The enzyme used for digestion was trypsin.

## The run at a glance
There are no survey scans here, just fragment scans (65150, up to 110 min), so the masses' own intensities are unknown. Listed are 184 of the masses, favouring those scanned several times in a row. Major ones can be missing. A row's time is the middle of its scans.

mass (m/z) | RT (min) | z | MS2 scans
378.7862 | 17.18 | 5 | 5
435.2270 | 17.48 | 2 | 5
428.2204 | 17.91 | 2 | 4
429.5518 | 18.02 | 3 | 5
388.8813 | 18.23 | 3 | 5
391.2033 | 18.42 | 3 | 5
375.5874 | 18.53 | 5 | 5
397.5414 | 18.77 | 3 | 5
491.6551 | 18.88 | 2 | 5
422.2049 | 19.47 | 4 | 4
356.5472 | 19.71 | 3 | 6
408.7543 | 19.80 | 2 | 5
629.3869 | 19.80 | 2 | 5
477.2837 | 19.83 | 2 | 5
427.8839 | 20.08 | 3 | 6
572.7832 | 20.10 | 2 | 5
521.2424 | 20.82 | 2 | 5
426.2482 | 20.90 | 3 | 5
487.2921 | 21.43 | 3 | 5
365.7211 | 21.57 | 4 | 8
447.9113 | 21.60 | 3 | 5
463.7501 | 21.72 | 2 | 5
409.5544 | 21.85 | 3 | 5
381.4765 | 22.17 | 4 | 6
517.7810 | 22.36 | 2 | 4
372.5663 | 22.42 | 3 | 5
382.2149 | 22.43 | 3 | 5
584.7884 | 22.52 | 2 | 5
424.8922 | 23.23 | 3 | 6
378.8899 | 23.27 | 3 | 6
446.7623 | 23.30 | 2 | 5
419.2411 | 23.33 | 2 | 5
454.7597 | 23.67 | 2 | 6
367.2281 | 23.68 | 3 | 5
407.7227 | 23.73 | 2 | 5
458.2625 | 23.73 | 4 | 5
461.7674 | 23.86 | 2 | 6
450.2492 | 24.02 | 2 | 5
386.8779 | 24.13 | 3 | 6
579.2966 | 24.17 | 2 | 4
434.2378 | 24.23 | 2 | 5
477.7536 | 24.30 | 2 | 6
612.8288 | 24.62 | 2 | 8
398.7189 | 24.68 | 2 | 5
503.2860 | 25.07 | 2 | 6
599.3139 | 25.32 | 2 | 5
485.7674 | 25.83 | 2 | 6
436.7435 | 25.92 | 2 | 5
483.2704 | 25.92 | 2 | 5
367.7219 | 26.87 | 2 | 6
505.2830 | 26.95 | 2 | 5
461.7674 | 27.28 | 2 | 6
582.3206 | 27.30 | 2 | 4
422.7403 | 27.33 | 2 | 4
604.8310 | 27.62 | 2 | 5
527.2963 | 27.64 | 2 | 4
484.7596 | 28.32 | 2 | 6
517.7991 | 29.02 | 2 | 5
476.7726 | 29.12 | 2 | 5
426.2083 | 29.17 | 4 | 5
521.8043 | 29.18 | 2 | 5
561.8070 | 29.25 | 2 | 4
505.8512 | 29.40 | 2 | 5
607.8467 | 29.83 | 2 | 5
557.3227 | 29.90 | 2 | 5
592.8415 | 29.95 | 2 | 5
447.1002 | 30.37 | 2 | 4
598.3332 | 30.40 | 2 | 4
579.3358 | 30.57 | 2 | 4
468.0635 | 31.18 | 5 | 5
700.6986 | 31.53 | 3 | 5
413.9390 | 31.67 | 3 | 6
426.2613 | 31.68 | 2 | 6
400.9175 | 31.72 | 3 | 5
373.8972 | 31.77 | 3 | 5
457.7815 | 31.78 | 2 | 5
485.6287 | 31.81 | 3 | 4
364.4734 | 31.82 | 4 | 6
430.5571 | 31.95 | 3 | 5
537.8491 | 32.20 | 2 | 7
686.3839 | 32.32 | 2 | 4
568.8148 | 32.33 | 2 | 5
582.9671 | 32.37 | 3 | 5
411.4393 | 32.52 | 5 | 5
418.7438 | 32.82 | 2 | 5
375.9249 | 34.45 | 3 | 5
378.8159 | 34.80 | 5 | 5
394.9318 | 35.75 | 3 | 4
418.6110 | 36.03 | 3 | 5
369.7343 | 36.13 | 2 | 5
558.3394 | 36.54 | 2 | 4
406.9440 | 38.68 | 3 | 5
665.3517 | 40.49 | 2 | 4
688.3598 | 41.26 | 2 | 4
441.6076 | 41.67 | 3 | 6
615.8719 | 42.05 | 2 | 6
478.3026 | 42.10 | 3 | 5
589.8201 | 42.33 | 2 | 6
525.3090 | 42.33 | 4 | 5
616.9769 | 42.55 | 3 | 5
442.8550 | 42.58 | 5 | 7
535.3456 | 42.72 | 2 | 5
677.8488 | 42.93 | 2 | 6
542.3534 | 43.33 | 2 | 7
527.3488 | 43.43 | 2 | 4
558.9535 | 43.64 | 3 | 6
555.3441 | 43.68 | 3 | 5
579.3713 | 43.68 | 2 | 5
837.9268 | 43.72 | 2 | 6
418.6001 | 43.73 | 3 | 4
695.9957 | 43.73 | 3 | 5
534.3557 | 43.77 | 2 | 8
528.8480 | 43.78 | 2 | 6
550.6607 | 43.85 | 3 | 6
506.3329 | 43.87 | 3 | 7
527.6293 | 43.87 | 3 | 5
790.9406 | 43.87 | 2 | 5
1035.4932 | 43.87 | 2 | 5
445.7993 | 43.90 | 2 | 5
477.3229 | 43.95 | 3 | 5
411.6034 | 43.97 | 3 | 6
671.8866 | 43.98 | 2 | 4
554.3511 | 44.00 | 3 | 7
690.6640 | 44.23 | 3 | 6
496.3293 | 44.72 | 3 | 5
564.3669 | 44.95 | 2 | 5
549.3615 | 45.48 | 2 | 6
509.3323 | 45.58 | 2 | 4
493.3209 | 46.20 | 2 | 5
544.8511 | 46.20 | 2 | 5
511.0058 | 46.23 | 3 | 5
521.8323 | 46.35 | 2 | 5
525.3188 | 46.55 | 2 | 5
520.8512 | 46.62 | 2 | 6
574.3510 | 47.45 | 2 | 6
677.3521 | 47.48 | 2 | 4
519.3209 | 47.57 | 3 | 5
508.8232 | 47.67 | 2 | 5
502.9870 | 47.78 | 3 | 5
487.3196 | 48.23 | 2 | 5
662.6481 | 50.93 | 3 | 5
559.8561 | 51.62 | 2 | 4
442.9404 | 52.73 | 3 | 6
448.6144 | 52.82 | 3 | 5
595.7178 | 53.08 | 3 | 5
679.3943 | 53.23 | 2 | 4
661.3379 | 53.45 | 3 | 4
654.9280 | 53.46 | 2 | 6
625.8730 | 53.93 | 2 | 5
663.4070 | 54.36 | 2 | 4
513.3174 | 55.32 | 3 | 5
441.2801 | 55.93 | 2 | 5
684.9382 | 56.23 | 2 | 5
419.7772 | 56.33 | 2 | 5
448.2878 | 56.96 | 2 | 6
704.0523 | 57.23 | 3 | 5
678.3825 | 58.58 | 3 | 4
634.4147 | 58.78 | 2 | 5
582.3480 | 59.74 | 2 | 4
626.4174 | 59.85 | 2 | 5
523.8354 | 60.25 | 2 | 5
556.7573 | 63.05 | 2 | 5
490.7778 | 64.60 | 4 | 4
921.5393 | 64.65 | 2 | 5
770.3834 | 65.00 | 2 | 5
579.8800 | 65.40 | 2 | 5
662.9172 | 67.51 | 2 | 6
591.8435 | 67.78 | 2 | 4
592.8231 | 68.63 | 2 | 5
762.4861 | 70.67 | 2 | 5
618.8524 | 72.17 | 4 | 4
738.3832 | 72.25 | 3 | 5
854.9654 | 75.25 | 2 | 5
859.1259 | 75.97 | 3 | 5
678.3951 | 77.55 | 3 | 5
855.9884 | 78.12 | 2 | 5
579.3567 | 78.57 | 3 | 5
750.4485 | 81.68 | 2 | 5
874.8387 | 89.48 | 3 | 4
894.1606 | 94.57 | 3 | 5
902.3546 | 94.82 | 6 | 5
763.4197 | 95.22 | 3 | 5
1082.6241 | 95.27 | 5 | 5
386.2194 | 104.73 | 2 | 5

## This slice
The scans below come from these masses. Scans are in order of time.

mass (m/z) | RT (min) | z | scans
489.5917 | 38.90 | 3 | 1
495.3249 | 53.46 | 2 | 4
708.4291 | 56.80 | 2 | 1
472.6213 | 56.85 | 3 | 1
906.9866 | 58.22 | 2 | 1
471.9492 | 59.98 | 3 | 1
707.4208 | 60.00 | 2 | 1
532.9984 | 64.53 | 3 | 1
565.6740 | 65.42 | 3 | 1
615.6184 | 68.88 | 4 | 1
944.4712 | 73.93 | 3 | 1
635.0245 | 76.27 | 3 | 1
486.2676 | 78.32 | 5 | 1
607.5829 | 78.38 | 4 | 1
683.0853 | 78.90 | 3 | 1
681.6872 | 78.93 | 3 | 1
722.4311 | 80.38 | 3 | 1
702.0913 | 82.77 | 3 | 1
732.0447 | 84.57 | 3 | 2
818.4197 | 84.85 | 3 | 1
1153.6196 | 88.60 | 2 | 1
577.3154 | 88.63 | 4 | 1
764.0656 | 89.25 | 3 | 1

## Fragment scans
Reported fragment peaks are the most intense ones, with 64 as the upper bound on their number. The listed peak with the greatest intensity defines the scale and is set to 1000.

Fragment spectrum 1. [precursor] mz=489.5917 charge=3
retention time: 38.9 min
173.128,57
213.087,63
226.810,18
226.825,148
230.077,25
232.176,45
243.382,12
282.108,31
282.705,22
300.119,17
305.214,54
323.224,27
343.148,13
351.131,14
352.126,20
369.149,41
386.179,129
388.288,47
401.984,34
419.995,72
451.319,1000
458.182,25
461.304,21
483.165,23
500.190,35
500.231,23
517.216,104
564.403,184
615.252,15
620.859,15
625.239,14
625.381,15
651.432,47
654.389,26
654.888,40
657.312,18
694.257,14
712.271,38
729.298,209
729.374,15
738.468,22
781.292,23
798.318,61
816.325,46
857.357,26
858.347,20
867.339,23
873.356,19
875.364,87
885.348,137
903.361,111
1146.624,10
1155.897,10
Match: NDRMPDSSLK[TMTpro] - very high, 99%
Labelled peaks:
213.087 → internal-PD
230.077 → b2
282.108 → internal-PDS-18
282.705 → y2(2+)
300.119 → internal-PDS
305.214 → cleaved tag
369.149 → b3-17
386.179 → b3
451.319 → y1
500.190 → b4-17
500.231 → internal-DRMP
517.216 → b4
564.403 → y2
651.432 → y3
712.271 → b6-17
729.298 → b6
738.468 → y4
798.318 → b7-18
816.325 → b7
875.364 → a8
885.348 → b8-18
903.361 → b8

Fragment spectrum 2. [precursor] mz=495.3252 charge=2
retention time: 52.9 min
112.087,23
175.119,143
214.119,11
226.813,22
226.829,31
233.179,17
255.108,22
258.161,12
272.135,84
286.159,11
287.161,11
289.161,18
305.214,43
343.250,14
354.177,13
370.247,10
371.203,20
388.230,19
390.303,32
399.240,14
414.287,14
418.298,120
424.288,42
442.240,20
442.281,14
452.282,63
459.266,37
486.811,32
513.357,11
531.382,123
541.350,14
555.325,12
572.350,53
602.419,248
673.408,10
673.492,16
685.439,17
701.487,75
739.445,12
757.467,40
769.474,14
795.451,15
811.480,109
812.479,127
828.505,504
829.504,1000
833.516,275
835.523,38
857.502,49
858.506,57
Match: [TMTpro]-LIAVGGR - very low, 30% / [TMTpro]-LIAGVGR - very low, 15%
The order of two neighbouring residues is in doubt.
Labelled peaks (best match):
112.087 → Imm-R-17
175.119 → y1
214.119 → internal-VGG
272.135 → y3-17
289.161 → y3
305.214 → cleaved tag
371.203 → y4-17
388.230 → y4
390.303 → a1
418.298 → b1
442.240 → y5-17
459.266 → y5
486.811 → p-17(2+)
531.382 → b2
555.325 → y6-17
572.350 → y6
602.419 → b3
673.492 → a4
701.487 → b4

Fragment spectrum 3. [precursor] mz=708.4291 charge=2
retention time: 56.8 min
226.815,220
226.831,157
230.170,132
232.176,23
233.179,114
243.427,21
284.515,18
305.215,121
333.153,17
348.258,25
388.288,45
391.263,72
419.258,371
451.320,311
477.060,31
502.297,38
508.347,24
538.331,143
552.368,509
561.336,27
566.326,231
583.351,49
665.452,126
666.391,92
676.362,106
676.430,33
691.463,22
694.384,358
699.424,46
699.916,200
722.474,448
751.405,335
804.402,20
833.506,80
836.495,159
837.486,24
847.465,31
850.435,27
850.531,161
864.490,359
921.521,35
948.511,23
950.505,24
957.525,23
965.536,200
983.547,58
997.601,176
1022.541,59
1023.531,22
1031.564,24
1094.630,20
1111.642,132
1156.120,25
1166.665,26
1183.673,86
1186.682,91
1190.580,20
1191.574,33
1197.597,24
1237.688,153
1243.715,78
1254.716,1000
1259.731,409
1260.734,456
Match: [TMTpro]-NFQGITK[TMTpro] - very high, 99%
Labelled peaks:
305.215 → cleaved tag
333.153 → internal-FQG
391.263 → a1
419.258 → b1
451.320 → y1
538.331 → a2
552.368 → y2
566.326 → b2
665.452 → y3
666.391 → a3
694.384 → b3
699.424 → p-18(2+)
699.916 → p-17(2+)
722.474 → y4
751.405 → b4
833.506 → y5-17
836.495 → a5
847.465 → b5-17
850.531 → y5
864.490 → b5
948.511 → b6-17
965.536 → b6
997.601 → y6

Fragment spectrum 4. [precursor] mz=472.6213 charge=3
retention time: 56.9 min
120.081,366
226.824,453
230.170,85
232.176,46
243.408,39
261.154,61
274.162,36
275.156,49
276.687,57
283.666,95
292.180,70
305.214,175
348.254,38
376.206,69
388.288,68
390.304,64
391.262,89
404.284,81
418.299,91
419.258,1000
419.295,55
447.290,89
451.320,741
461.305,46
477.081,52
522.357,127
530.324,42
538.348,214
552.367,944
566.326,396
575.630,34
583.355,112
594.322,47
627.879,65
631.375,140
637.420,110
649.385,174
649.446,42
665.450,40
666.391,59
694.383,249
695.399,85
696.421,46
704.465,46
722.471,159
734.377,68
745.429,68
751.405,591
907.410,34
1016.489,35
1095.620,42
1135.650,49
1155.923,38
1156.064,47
The same neutral mass as scan 3, at another charge and at about the same time. Shared peaks include that scan's b1, b2, b3, b4, y1, y2, y3 and y4.
Match: [TMTpro]-NFQGITK[TMTpro] - very high, 99%
Labelled peaks:
120.081 → Imm-F
276.687 → y2(2+)
305.214 → cleaved tag
391.262 → a1
419.258 → b1
451.320 → y1
552.367 → y2
566.326 → b2
665.450 → y3
666.391 → a3
694.383 → b3
704.465 → y4-18
722.471 → y4
734.377 → b4-17
751.405 → b4

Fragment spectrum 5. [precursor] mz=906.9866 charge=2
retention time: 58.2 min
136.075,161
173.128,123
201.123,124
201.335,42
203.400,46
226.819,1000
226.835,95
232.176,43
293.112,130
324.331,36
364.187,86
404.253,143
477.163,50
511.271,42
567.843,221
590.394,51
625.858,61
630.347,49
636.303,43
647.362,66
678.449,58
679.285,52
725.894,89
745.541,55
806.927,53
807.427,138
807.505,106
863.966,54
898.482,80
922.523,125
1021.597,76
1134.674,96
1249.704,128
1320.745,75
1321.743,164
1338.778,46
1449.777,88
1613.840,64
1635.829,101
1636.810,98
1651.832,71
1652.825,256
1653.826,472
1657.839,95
Match: SLYEADLVDEAK[TMTpro]R - very high, 99%
Labelled peaks:
136.075 → Imm-Y
173.128 → a2
201.123 → b2
364.187 → b3
567.843 → y7(2+)
590.394 → y2-17
678.449 → y3
679.285 → b6
806.927 → y11(2+)
807.505 → y4
898.482 → p-17(2+)
922.523 → y5
1021.597 → y6
1134.674 → y7
1249.704 → y8
1320.745 → y9
1449.777 → y10

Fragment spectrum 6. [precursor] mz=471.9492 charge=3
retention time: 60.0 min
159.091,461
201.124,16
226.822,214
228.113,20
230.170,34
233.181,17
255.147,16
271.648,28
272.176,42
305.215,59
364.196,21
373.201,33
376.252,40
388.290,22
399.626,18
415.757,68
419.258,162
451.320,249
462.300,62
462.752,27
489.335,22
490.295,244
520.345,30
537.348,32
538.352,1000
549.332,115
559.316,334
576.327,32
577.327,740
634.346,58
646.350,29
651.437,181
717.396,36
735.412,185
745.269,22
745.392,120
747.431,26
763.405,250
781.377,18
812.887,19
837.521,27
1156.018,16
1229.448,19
Match: [TMTpro]-NASWISK[TMTpro] - very high, 99%
Labelled peaks:
159.091 → Imm-W
201.124 → internal-IS
305.215 → cleaved tag
419.258 → b1
451.320 → y1
462.300 → a2
490.295 → b2
520.345 → y2-18
538.352 → y2
549.332 → a3
559.316 → b3-18
577.327 → b3
651.437 → y3
735.412 → a4
745.392 → b4-18
763.405 → b4
837.521 → y4

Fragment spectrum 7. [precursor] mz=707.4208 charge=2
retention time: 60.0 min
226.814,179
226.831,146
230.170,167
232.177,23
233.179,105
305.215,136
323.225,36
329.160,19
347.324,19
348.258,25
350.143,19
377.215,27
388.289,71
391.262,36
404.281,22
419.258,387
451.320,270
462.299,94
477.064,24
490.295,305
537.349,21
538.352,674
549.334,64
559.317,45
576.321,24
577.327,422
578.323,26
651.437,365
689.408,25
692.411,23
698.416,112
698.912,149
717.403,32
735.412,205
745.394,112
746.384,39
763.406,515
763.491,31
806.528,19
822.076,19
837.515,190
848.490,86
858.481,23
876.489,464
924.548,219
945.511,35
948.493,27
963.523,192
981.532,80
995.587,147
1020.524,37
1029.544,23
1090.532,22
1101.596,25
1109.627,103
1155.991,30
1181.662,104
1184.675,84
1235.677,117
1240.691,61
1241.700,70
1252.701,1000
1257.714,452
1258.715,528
Same neutral mass as scan 6, at another charge and at about the same time. Shared peaks include that scan's b1, b2, b3, b4, y1, y2, y3 and y4.
Match: [TMTpro]-NASWISK[TMTpro] - very high, 99%
Labelled peaks:
305.215 → cleaved tag
391.262 → a1
419.258 → b1
451.320 → y1
462.299 → a2
490.295 → b2
538.352 → y2
549.334 → a3
559.317 → b3-18
577.327 → b3
651.437 → y3
698.416 → p-18(2+)
698.912 → p-17(2+)
735.412 → a4
745.394 → b4-18
746.384 → b4-17
763.406 → b4
837.515 → y4
848.490 → a5
858.481 → b5-18
876.489 → b5
924.548 → y5
945.511 → b6-18
963.523 → b6
995.587 → y6

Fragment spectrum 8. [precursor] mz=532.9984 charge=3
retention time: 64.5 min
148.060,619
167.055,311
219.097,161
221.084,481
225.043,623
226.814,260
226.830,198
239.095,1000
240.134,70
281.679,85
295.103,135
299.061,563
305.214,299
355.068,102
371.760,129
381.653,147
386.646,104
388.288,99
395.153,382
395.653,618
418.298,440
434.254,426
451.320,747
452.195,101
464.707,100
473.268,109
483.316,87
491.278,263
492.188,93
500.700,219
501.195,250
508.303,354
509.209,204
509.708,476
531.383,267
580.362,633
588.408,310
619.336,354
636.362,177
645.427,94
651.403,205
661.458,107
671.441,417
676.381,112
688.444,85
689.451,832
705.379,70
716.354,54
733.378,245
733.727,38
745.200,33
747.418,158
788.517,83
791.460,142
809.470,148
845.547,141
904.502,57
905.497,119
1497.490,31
Match: [TMTpro]-LIGTVGTAQ[Deamidated]K[TMTpro] - very high, 99%
Labelled peaks:
305.214 → cleaved tag
418.298 → b1
451.320 → y1
531.383 → b2
580.362 → y2
588.408 → b3
651.403 → y3
661.458 → a4
671.441 → b4-18
689.451 → b4
788.517 → b5
791.460 → y5-18
809.470 → y5
845.547 → b6

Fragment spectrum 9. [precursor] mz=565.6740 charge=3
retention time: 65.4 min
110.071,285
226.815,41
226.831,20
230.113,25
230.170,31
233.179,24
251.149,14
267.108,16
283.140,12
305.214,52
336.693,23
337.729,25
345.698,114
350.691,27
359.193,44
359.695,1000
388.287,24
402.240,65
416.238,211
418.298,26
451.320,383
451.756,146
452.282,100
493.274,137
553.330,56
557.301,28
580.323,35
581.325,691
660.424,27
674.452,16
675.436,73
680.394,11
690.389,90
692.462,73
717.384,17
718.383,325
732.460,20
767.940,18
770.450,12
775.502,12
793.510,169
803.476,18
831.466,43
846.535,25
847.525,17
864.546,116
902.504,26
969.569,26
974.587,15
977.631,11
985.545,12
Match: [TMTpro]-FEHLATQLK[TMTpro] - very high, 99%
Labelled peaks:
110.071 → Imm-H
230.113 → internal-TQ
251.149 → internal-HL
267.108 → internal-EH
305.214 → cleaved tag
350.691 → b3-18(2+)
359.695 → b3(2+)
416.238 → b4(2+)
451.320 → y1
451.756 → b5(2+)
452.282 → b1
493.274 → b6-18(2+)
553.330 → a2
557.301 → b7-18(2+)
581.325 → b2
674.452 → y3-18
675.436 → y3-17
690.389 → a3
692.462 → y3
718.383 → b3
775.502 → y4-18
793.510 → y4
803.476 → a4
831.466 → b4
846.535 → y5-18
847.525 → y5-17
864.546 → y5
902.504 → b5
977.631 → y6
985.545 → b6-18

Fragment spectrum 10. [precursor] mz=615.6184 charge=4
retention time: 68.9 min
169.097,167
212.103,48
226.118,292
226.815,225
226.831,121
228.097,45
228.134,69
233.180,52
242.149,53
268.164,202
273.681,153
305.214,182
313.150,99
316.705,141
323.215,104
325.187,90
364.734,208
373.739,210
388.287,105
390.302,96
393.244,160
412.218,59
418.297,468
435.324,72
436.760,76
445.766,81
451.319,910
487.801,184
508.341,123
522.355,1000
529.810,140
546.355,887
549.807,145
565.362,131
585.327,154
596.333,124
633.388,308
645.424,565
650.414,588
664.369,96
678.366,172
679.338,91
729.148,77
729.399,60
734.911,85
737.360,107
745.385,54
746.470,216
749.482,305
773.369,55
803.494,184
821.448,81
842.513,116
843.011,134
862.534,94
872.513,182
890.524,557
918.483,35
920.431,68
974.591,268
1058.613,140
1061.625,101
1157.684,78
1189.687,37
Match: [TMTpro]-IQVTGSPAVLQSPQVQAK[TMTpro] - very high, 99%
Labelled peaks:
169.097 → internal-PA
226.118 → internal-PQ
228.134 → internal-QV
242.149 → internal-LQ
268.164 → internal-PAV
305.214 → cleaved tag
313.150 → internal-QSP
325.187 → internal-PQV
390.302 → a1
412.218 → internal-SPQV
418.297 → b1
451.319 → y1
487.801 → y6(2+)
522.355 → y2
546.355 → b2
633.388 → y3-17
645.424 → b3
650.414 → y3
746.470 → b4
749.482 → y4
803.494 → b5
862.534 → a6
872.513 → b6-18
890.524 → b6
974.591 → y6
1058.613 → b8
1061.625 → y7
1157.684 → b9
1189.687 → y8

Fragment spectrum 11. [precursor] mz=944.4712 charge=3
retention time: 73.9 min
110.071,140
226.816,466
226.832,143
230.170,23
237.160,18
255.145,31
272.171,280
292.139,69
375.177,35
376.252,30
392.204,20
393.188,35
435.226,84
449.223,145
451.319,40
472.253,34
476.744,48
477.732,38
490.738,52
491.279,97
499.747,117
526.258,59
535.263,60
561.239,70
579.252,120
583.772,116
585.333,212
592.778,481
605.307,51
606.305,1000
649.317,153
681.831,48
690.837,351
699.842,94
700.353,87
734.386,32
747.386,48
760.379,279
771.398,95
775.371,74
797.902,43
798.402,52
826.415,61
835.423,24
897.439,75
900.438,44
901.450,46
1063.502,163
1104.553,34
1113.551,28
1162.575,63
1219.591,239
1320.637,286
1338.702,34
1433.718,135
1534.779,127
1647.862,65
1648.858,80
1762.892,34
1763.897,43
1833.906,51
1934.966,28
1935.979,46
Match: [TMTpro]-ADDPGHTADLTLTGVYEADLAEPR - very high, 99%
Labelled peaks:
110.071 → Imm-H
255.145 → y2-17
272.171 → y2
292.139 → internal-PGH
376.252 → b1
393.188 → internal-PGHT
449.223 → b6(2+)
472.253 → y4
490.738 → b7-18(2+)
491.279 → b2
499.747 → b7(2+)
526.258 → b8-18(2+)
535.263 → b8(2+)
579.252 → internal-PGHTAD
583.772 → b9-18(2+)
585.333 → y5
592.778 → b9(2+)
606.305 → b3
649.317 → b10(2+)
690.837 → b11-18(2+)
699.842 → b11(2+)
700.353 → y6
747.386 → b12-18(2+)
760.379 → b5
771.398 → y7
797.902 → b13-18(2+)
798.402 → b13-18(2+) M+1
826.415 → b14-18(2+)
835.423 → b14(2+)
897.439 → b6
900.438 → y8
1063.502 → y9
1104.553 → y21-18(2+)
1113.551 → y21(2+)
1162.575 → y10
1219.591 → y11
1320.637 → y12
1433.718 → y13
1534.779 → y14
1647.862 → y15
1648.858 → y15 M+1
1762.892 → y16
1763.897 → y16 M+1
1833.906 → y17
1934.966 → y18
1935.979 → y18 M+1

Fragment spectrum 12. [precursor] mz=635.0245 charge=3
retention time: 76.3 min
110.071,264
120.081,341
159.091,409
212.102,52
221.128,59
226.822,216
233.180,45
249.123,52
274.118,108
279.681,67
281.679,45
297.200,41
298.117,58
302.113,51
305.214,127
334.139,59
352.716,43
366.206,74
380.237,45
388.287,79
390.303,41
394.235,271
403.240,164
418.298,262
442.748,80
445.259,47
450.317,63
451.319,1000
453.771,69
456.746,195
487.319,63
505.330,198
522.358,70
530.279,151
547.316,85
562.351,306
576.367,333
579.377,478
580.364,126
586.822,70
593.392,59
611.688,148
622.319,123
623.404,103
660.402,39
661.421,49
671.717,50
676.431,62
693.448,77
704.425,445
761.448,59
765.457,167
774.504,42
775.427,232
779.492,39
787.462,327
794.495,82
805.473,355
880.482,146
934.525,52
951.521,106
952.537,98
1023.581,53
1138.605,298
Match: [TMTpro]-ISAQTFADWQK[TMTpro] - very high, 99%
Labelled peaks:
120.081 → Imm-F
159.091 → Imm-W
221.128 → internal-TF-28
249.123 → internal-TF
274.118 → internal-DW-28
281.679 → y2-17(2+)
302.113 → internal-DW
305.214 → cleaved tag
334.139 → internal-FAD
390.303 → a1
418.298 → b1
451.319 → y1
487.319 → b2-18
505.330 → b2
562.351 → y2-17
576.367 → b3
579.377 → y2
676.431 → a4
704.425 → b4
765.457 → y3
787.462 → b5-18
805.473 → b5
880.482 → y4
934.525 → b6-18
951.521 → y5
952.537 → b6
1023.581 → b7
1138.605 → b8

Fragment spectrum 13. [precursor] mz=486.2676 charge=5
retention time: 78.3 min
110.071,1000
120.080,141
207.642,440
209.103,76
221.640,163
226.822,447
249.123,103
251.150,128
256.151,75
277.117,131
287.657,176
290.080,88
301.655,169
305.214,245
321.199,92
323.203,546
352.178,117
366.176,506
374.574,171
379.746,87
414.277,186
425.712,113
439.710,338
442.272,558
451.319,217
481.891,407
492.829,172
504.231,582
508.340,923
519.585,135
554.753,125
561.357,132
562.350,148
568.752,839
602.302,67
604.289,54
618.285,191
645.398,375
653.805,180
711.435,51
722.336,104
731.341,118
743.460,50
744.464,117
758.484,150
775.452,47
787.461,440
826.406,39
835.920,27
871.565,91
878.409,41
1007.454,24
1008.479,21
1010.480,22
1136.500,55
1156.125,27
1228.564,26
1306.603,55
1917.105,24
Match: [TMTpro]-HC[Carbamidomethyl]EFEEVAHLLIHGK[TMTpro] - very high, 99%
Labelled peaks:
110.071 → Imm-H
120.080 → Imm-F
209.103 → internal-AH
221.640 → b1(2+)
249.123 → internal-EF-28
251.150 → internal-HL
277.117 → internal-EF
290.080 → internal-C[Carbamidomethyl]E
301.655 → b2(2+)
305.214 → cleaved tag
323.203 → y3(2+)
366.176 → b3(2+)
374.574 → y7(3+)
379.746 → y4(2+)
414.277 → a1
439.710 → b4(2+)
442.272 → b1
451.319 → y1
481.891 → b9(3+)
492.829 → y6(2+)
504.231 → b5(2+)
508.340 → y2
519.585 → b10(3+)
561.357 → y7(2+)
568.752 → b6(2+)
602.302 → b2
618.285 → b7(2+)
645.398 → y3
653.805 → b8(2+)
722.336 → b9(2+)
731.341 → b3
758.484 → y4
775.452 → y11(2+)
826.406 → b11-18(2+)
871.565 → y5
878.409 → b4
1007.454 → b5
1136.500 → b6
1306.603 → b8

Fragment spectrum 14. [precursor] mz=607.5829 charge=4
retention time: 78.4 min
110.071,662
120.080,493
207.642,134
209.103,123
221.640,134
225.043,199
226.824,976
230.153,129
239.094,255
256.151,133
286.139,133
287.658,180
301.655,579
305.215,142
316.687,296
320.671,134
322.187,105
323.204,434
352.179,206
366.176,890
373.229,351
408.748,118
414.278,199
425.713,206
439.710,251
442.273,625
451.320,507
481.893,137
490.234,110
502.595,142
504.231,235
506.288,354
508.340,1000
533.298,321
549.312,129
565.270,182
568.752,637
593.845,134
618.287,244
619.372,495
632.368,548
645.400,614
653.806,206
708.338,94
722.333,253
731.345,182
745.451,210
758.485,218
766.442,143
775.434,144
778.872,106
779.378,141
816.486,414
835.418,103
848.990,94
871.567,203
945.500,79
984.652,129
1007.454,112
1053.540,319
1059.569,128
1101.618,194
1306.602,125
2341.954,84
Same neutral mass as scan 13, at another charge and at about the same time. Recurring here: scan 13's b9(2+), b9(3+), y1, y2, y3, y3(2+), y4 and y5.
Match: [TMTpro]-HC[Carbamidomethyl]EFEEVAHLLIHGK[TMTpro] - very high, 99%
Labelled peaks:
110.071 → Imm-H
120.080 → Imm-F
209.103 → internal-AH
221.640 → b1(2+)
301.655 → b2(2+)
305.215 → cleaved tag
322.187 → internal-AHL
323.204 → y3(2+)
366.176 → b3(2+)
414.278 → a1
439.710 → b4(2+)
442.273 → b1
451.320 → y1
481.893 → b9(3+)
504.231 → b5(2+)
508.340 → y2
568.752 → b6(2+)
618.287 → b7(2+)
645.400 → y3
653.806 → b8(2+)
722.333 → b9(2+)
731.345 → b3
758.485 → y4
766.442 → y11-18(2+)
778.872 → b10(2+)
779.378 → b10(2+) M+1
835.418 → b11(2+)
848.990 → y12(2+)
871.567 → y5
984.652 → y6
1007.454 → b5
1306.602 → b8

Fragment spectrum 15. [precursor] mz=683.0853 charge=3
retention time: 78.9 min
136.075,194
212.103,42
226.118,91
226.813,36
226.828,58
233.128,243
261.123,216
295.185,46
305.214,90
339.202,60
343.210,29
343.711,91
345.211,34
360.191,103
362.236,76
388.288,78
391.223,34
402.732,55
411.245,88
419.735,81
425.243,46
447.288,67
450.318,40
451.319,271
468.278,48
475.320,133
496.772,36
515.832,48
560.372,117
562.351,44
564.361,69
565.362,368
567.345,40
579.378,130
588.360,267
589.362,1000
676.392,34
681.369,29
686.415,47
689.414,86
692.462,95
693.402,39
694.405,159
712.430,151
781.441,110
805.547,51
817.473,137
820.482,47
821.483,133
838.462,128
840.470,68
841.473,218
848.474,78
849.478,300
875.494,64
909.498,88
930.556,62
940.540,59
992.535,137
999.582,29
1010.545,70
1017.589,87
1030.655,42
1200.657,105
Match: [TMTpro]-AAIEQLSPQLLQK[TMTpro] - very high, 99%
Labelled peaks:
305.214 → cleaved tag
447.288 → b2
451.319 → y1
515.832 → y6(2+)
560.372 → b3
562.351 → y2-17
579.378 → y2
689.414 → b4
692.462 → y3
805.547 → y4
817.473 → b5
930.556 → b6
999.582 → b7-18
1017.589 → b7
1030.655 → y6
Likely co-fragmented peptide: [TMTpro]-GINPYPYVFENK[TMTpro], charge 3, m/z 683.72; its peaks: b2 475.320, y2 565.362, b3 589.362, b4 686.415, y3 694.405, y4 841.473, b5 849.478, y5 940.540, y7 1200.657

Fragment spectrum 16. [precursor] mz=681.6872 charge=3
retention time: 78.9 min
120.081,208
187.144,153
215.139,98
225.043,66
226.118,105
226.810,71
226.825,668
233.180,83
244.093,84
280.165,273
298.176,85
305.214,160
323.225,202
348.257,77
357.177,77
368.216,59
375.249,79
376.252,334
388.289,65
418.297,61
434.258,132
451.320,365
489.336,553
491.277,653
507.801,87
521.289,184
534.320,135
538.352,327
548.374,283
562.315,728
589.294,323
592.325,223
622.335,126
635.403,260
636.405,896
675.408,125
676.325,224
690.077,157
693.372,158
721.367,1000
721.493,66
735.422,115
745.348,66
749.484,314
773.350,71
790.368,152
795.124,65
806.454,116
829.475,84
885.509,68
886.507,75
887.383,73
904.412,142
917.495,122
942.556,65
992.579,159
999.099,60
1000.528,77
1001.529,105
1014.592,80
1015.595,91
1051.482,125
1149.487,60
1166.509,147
Match: [TMTpro]-ALFLQDFNNSPTTDR - very high, 99%
Labelled peaks:
120.081 → Imm-F
305.214 → cleaved tag
348.257 → a1
357.177 → internal-LQD
376.252 → b1
489.336 → b2
589.294 → y5
636.405 → b3
676.325 → y6
721.493 → a4
749.484 → b4
773.350 → y7-17
790.368 → y7
887.383 → y8-17
904.412 → y8
992.579 → b6
1051.482 → y9
1149.487 → y10-17
1166.509 → y10

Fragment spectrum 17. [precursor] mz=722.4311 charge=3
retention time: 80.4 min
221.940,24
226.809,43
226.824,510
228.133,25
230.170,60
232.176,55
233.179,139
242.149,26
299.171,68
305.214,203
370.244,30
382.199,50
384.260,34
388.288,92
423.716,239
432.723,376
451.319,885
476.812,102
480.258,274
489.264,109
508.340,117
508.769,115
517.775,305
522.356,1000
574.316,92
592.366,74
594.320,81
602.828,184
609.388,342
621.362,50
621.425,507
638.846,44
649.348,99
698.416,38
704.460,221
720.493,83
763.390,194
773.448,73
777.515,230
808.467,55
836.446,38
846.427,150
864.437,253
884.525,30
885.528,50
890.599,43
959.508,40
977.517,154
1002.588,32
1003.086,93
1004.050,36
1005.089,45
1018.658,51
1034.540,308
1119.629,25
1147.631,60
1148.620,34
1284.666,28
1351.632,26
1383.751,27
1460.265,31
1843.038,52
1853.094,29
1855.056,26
Match: [TMTpro]-GGTENTLGIGALGVVAK[TMTpro] - very high, 99%
Labelled peaks:
228.133 → internal-GIG
242.149 → internal-IGA
299.171 → internal-GIGA
305.214 → cleaved tag
451.319 → y1
522.356 → y2
621.425 → y3
649.348 → b4
720.493 → y4
763.390 → b5
777.515 → y5
836.446 → a6
846.427 → b6-18
864.437 → b6
890.599 → y6
959.508 → b7-18
977.517 → b7
1018.658 → y8
1034.540 → b8
1119.629 → a9
1147.631 → b9

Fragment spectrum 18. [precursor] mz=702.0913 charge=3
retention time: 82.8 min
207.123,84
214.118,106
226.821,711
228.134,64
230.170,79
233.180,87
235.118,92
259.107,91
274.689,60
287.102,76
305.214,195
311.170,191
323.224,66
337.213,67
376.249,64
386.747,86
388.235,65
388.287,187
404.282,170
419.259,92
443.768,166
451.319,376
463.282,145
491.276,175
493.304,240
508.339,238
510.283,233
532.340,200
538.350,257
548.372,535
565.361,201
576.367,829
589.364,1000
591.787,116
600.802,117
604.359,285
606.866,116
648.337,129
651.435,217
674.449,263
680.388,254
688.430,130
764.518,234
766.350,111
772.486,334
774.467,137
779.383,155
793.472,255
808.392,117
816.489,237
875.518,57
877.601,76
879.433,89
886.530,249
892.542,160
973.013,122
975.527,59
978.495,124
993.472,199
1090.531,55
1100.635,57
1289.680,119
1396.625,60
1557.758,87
Match: [TMTpro]-ASLPVNVNIVIN[Deamidated]NK[TMTpro] - high, 95% / [TMTpro]-ASLPVNVNIVINN[Deamidated]K[TMTpro] - very low, 5%
The site of the modification is ambiguous.
Labelled peaks (best match):
305.214 → cleaved tag
311.170 → internal-PVN
376.249 → b1
451.319 → y1
463.282 → b2
548.372 → a3
565.361 → y2
576.367 → b3
680.388 → y3
772.486 → b5
793.472 → y4
875.518 → y5-17
886.530 → b6
892.542 → y5

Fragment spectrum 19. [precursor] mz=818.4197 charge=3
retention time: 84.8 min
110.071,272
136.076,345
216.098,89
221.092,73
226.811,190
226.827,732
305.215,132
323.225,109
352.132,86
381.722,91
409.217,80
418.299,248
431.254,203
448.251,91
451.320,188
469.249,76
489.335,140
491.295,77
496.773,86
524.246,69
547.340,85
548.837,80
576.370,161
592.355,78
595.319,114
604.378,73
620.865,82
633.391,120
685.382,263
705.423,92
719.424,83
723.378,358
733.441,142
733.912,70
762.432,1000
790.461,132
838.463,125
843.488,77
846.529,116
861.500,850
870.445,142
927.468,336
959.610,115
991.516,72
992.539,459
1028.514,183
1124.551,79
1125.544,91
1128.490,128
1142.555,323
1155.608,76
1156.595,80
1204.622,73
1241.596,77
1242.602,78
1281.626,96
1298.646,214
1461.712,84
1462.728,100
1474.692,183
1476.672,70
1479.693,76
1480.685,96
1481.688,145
Match: [TMTpro]-IASGEVMYGVNTGFGAFSSVR - very high, 99%
Labelled peaks:
136.076 → Imm-Y
216.098 → internal-NT
221.092 → internal-YG
305.215 → cleaved tag
352.132 → internal-MYG
418.299 → b1
448.251 → y4
489.335 → b2
576.370 → b3
595.319 → y5
633.391 → b4
723.378 → y7
762.432 → b5
843.488 → b6-18
861.500 → b6
870.445 → y8
927.468 → y9
992.539 → b7
1028.514 → y10
1124.551 → y11-18
1142.555 → y11
1155.608 → b8
1281.626 → y13-17
1298.646 → y13
1461.712 → y14
1462.728 → y14 M+1

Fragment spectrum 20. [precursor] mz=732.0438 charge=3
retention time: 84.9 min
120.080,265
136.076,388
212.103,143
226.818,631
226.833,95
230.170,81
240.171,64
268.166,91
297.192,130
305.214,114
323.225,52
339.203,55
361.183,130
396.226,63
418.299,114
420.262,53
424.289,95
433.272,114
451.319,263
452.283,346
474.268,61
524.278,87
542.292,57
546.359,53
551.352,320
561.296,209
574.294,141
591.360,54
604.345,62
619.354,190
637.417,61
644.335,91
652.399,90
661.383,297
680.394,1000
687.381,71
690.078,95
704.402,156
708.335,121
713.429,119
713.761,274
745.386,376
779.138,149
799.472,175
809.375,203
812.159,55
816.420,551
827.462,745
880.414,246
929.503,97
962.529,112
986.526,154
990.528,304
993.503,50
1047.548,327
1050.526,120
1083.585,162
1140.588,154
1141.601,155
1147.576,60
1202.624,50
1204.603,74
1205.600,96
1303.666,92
Match: [TMTpro]-FVEFYGPGLATM[Oxidation]SLADR - very high, 99%
Labelled peaks:
120.080 → Imm-F
136.076 → Imm-Y
212.103 → internal-GPG
268.166 → internal-PGL
305.214 → cleaved tag
339.203 → internal-PGLA
361.183 → y3
424.289 → a1
452.283 → b1
474.268 → y4
542.292 → y11-64(2+)
551.352 → b2
561.296 → y5
574.294 → y11(2+)
644.335 → y6-64
652.399 → a3
680.394 → b3
708.335 → y6
745.386 → y7-64
799.472 → a4
809.375 → y7
816.420 → y8-64
827.462 → b4
880.414 → y8
929.503 → y9-64
962.529 → a5
986.526 → y10-64
990.528 → b5
993.503 → y9
1047.548 → b6
1050.526 → y10
1083.585 → y11-64
1147.576 → y11
1204.603 → y12
1205.600 → y12 M+1
1303.666 → y13-64

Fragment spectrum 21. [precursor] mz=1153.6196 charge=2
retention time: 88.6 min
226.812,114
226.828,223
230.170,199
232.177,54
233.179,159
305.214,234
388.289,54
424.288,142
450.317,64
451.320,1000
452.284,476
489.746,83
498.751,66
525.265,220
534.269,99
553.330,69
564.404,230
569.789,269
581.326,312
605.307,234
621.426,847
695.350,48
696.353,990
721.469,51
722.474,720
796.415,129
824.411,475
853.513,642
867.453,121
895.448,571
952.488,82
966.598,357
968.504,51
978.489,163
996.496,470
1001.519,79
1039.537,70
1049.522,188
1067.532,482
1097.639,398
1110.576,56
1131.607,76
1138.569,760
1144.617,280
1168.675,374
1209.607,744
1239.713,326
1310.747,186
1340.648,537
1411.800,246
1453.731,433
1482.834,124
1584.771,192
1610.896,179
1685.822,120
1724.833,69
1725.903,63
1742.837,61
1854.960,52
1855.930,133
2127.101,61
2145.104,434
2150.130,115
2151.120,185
Match: [TMTpro]-FEDQATAAAMLMTGIK[TMTpro] - very high, 99%
Labelled peaks:
305.214 → cleaved tag
424.288 → a1
451.320 → y1
452.284 → b1
553.330 → a2
564.404 → y2
581.326 → b2
621.426 → y3
696.353 → b3
722.474 → y4
796.415 → a4
824.411 → b4
853.513 → y5
867.453 → a5
895.448 → b5
966.598 → y6
968.504 → a6
978.489 → b6-18
996.496 → b6
1039.537 → a7
1049.522 → b7-18
1067.532 → b7
1097.639 → y7
1110.576 → a8
1138.569 → b8
1144.617 → p-18(2+)
1168.675 → y8
1209.607 → b9
1239.713 → y9
1310.747 → y10
1340.648 → b10
1411.800 → y11
1453.731 → b11
1482.834 → y12
1584.771 → b12
1610.896 → y13
1685.822 → b13
1724.833 → b14-18
1742.837 → b14
1854.960 → y15
1855.930 → b15

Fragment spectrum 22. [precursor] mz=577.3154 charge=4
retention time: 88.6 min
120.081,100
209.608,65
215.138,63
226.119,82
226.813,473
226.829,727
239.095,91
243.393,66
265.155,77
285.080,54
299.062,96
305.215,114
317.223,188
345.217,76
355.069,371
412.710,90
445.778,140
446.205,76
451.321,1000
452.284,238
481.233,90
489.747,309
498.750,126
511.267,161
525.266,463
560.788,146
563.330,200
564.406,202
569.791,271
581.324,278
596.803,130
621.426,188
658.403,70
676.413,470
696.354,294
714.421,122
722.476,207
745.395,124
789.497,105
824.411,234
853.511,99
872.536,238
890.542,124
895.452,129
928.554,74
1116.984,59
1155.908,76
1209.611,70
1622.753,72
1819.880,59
Same neutral mass as scan 21, at another charge and at about the same time. Shared peaks include that scan's b4, b5, b9, y1, y2, y3, y4 and y5.
Match: [TMTpro]-FEDQATAAAMLMTGIK[TMTpro] - very high, 99%
Labelled peaks:
120.081 → Imm-F
305.215 → cleaved tag
451.321 → y1
452.284 → b1
564.406 → y2
581.324 → b2
621.426 → y3
696.354 → b3
722.476 → y4
824.411 → b4
853.511 → y5
895.452 → b5
1209.611 → b9

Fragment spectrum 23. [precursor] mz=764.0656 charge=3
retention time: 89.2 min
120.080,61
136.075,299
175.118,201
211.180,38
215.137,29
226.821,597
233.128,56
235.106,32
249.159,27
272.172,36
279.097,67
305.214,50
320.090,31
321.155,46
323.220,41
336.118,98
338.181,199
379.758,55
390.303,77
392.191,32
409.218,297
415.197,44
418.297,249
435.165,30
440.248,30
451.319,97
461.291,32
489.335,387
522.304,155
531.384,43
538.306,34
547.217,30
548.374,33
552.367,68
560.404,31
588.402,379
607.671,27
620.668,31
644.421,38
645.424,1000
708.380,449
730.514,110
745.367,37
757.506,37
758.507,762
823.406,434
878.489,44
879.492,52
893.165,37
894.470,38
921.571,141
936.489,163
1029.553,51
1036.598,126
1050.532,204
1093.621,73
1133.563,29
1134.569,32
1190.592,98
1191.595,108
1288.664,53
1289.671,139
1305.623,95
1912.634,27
Match: [TMTpro]-LAVGLYDGM[Oxidation]NLDWLAYR - very high, 99%
Labelled peaks:
136.075 → Imm-Y
175.118 → y1
235.106 → internal-AY
279.097 → internal-YD
305.214 → cleaved tag
320.090 → internal-DGM[Oxidation]
321.155 → y2-17
336.118 → internal-YDG
338.181 → y2
390.303 → a1
392.191 → y3-17
409.218 → y3
415.197 → internal-LDW
418.297 → b1
489.335 → b2
522.304 → y4
560.404 → a3
588.402 → b3
645.424 → b4
708.380 → y5
730.514 → a5
758.507 → b5
823.406 → y6
921.571 → b6
936.489 → y7
1036.598 → b7
1050.532 → y8
1093.621 → b8
1133.563 → y9-64
1134.569 → y9-64 M+1
1190.592 → y10-64
1191.595 → y10-64 M+1
1305.623 → y11-64

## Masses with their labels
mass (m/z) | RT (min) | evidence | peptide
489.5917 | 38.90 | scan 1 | NDRMPDSSLK[TMTpro]
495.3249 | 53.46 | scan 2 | [TMTpro]-LIAVGGR (only a guess)
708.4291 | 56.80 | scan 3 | [TMTpro]-NFQGITK[TMTpro]
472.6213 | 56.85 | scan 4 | [TMTpro]-NFQGITK[TMTpro]
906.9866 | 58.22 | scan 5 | SLYEADLVDEAK[TMTpro]R
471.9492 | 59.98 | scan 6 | [TMTpro]-NASWISK[TMTpro]
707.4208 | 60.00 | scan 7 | [TMTpro]-NASWISK[TMTpro]
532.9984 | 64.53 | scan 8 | [TMTpro]-LIGTVGTAQ[Deamidated]K[TMTpro]
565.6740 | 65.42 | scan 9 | [TMTpro]-FEHLATQLK[TMTpro]
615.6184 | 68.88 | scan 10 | [TMTpro]-IQVTGSPAVLQSPQVQAK[TMTpro]
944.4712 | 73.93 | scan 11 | [TMTpro]-ADDPGHTADLTLTGVYEADLAEPR
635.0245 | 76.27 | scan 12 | [TMTpro]-ISAQTFADWQK[TMTpro]
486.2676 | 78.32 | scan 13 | [TMTpro]-HC[Carbamidomethyl]EFEEVAHLLIHGK[TMTpro]
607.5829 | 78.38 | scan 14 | [TMTpro]-HC[Carbamidomethyl]EFEEVAHLLIHGK[TMTpro]
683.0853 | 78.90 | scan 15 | [TMTpro]-AAIEQLSPQLLQK[TMTpro]
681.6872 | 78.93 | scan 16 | [TMTpro]-ALFLQDFNNSPTTDR
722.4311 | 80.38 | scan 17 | [TMTpro]-GGTENTLGIGALGVVAK[TMTpro]
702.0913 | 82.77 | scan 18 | [TMTpro]-ASLPVNVNIVIN[Deamidated]NK[TMTpro] (site uncertain)
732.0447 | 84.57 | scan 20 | [TMTpro]-FVEFYGPGLATM[Oxidation]SLADR
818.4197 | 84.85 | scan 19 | [TMTpro]-IASGEVMYGVNTGFGAFSSVR
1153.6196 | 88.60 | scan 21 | [TMTpro]-FEDQATAAAMLMTGIK[TMTpro]
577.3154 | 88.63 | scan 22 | [TMTpro]-FEDQATAAAMLMTGIK[TMTpro]
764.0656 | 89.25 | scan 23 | [TMTpro]-LAVGLYDGM[Oxidation]NLDWLAYR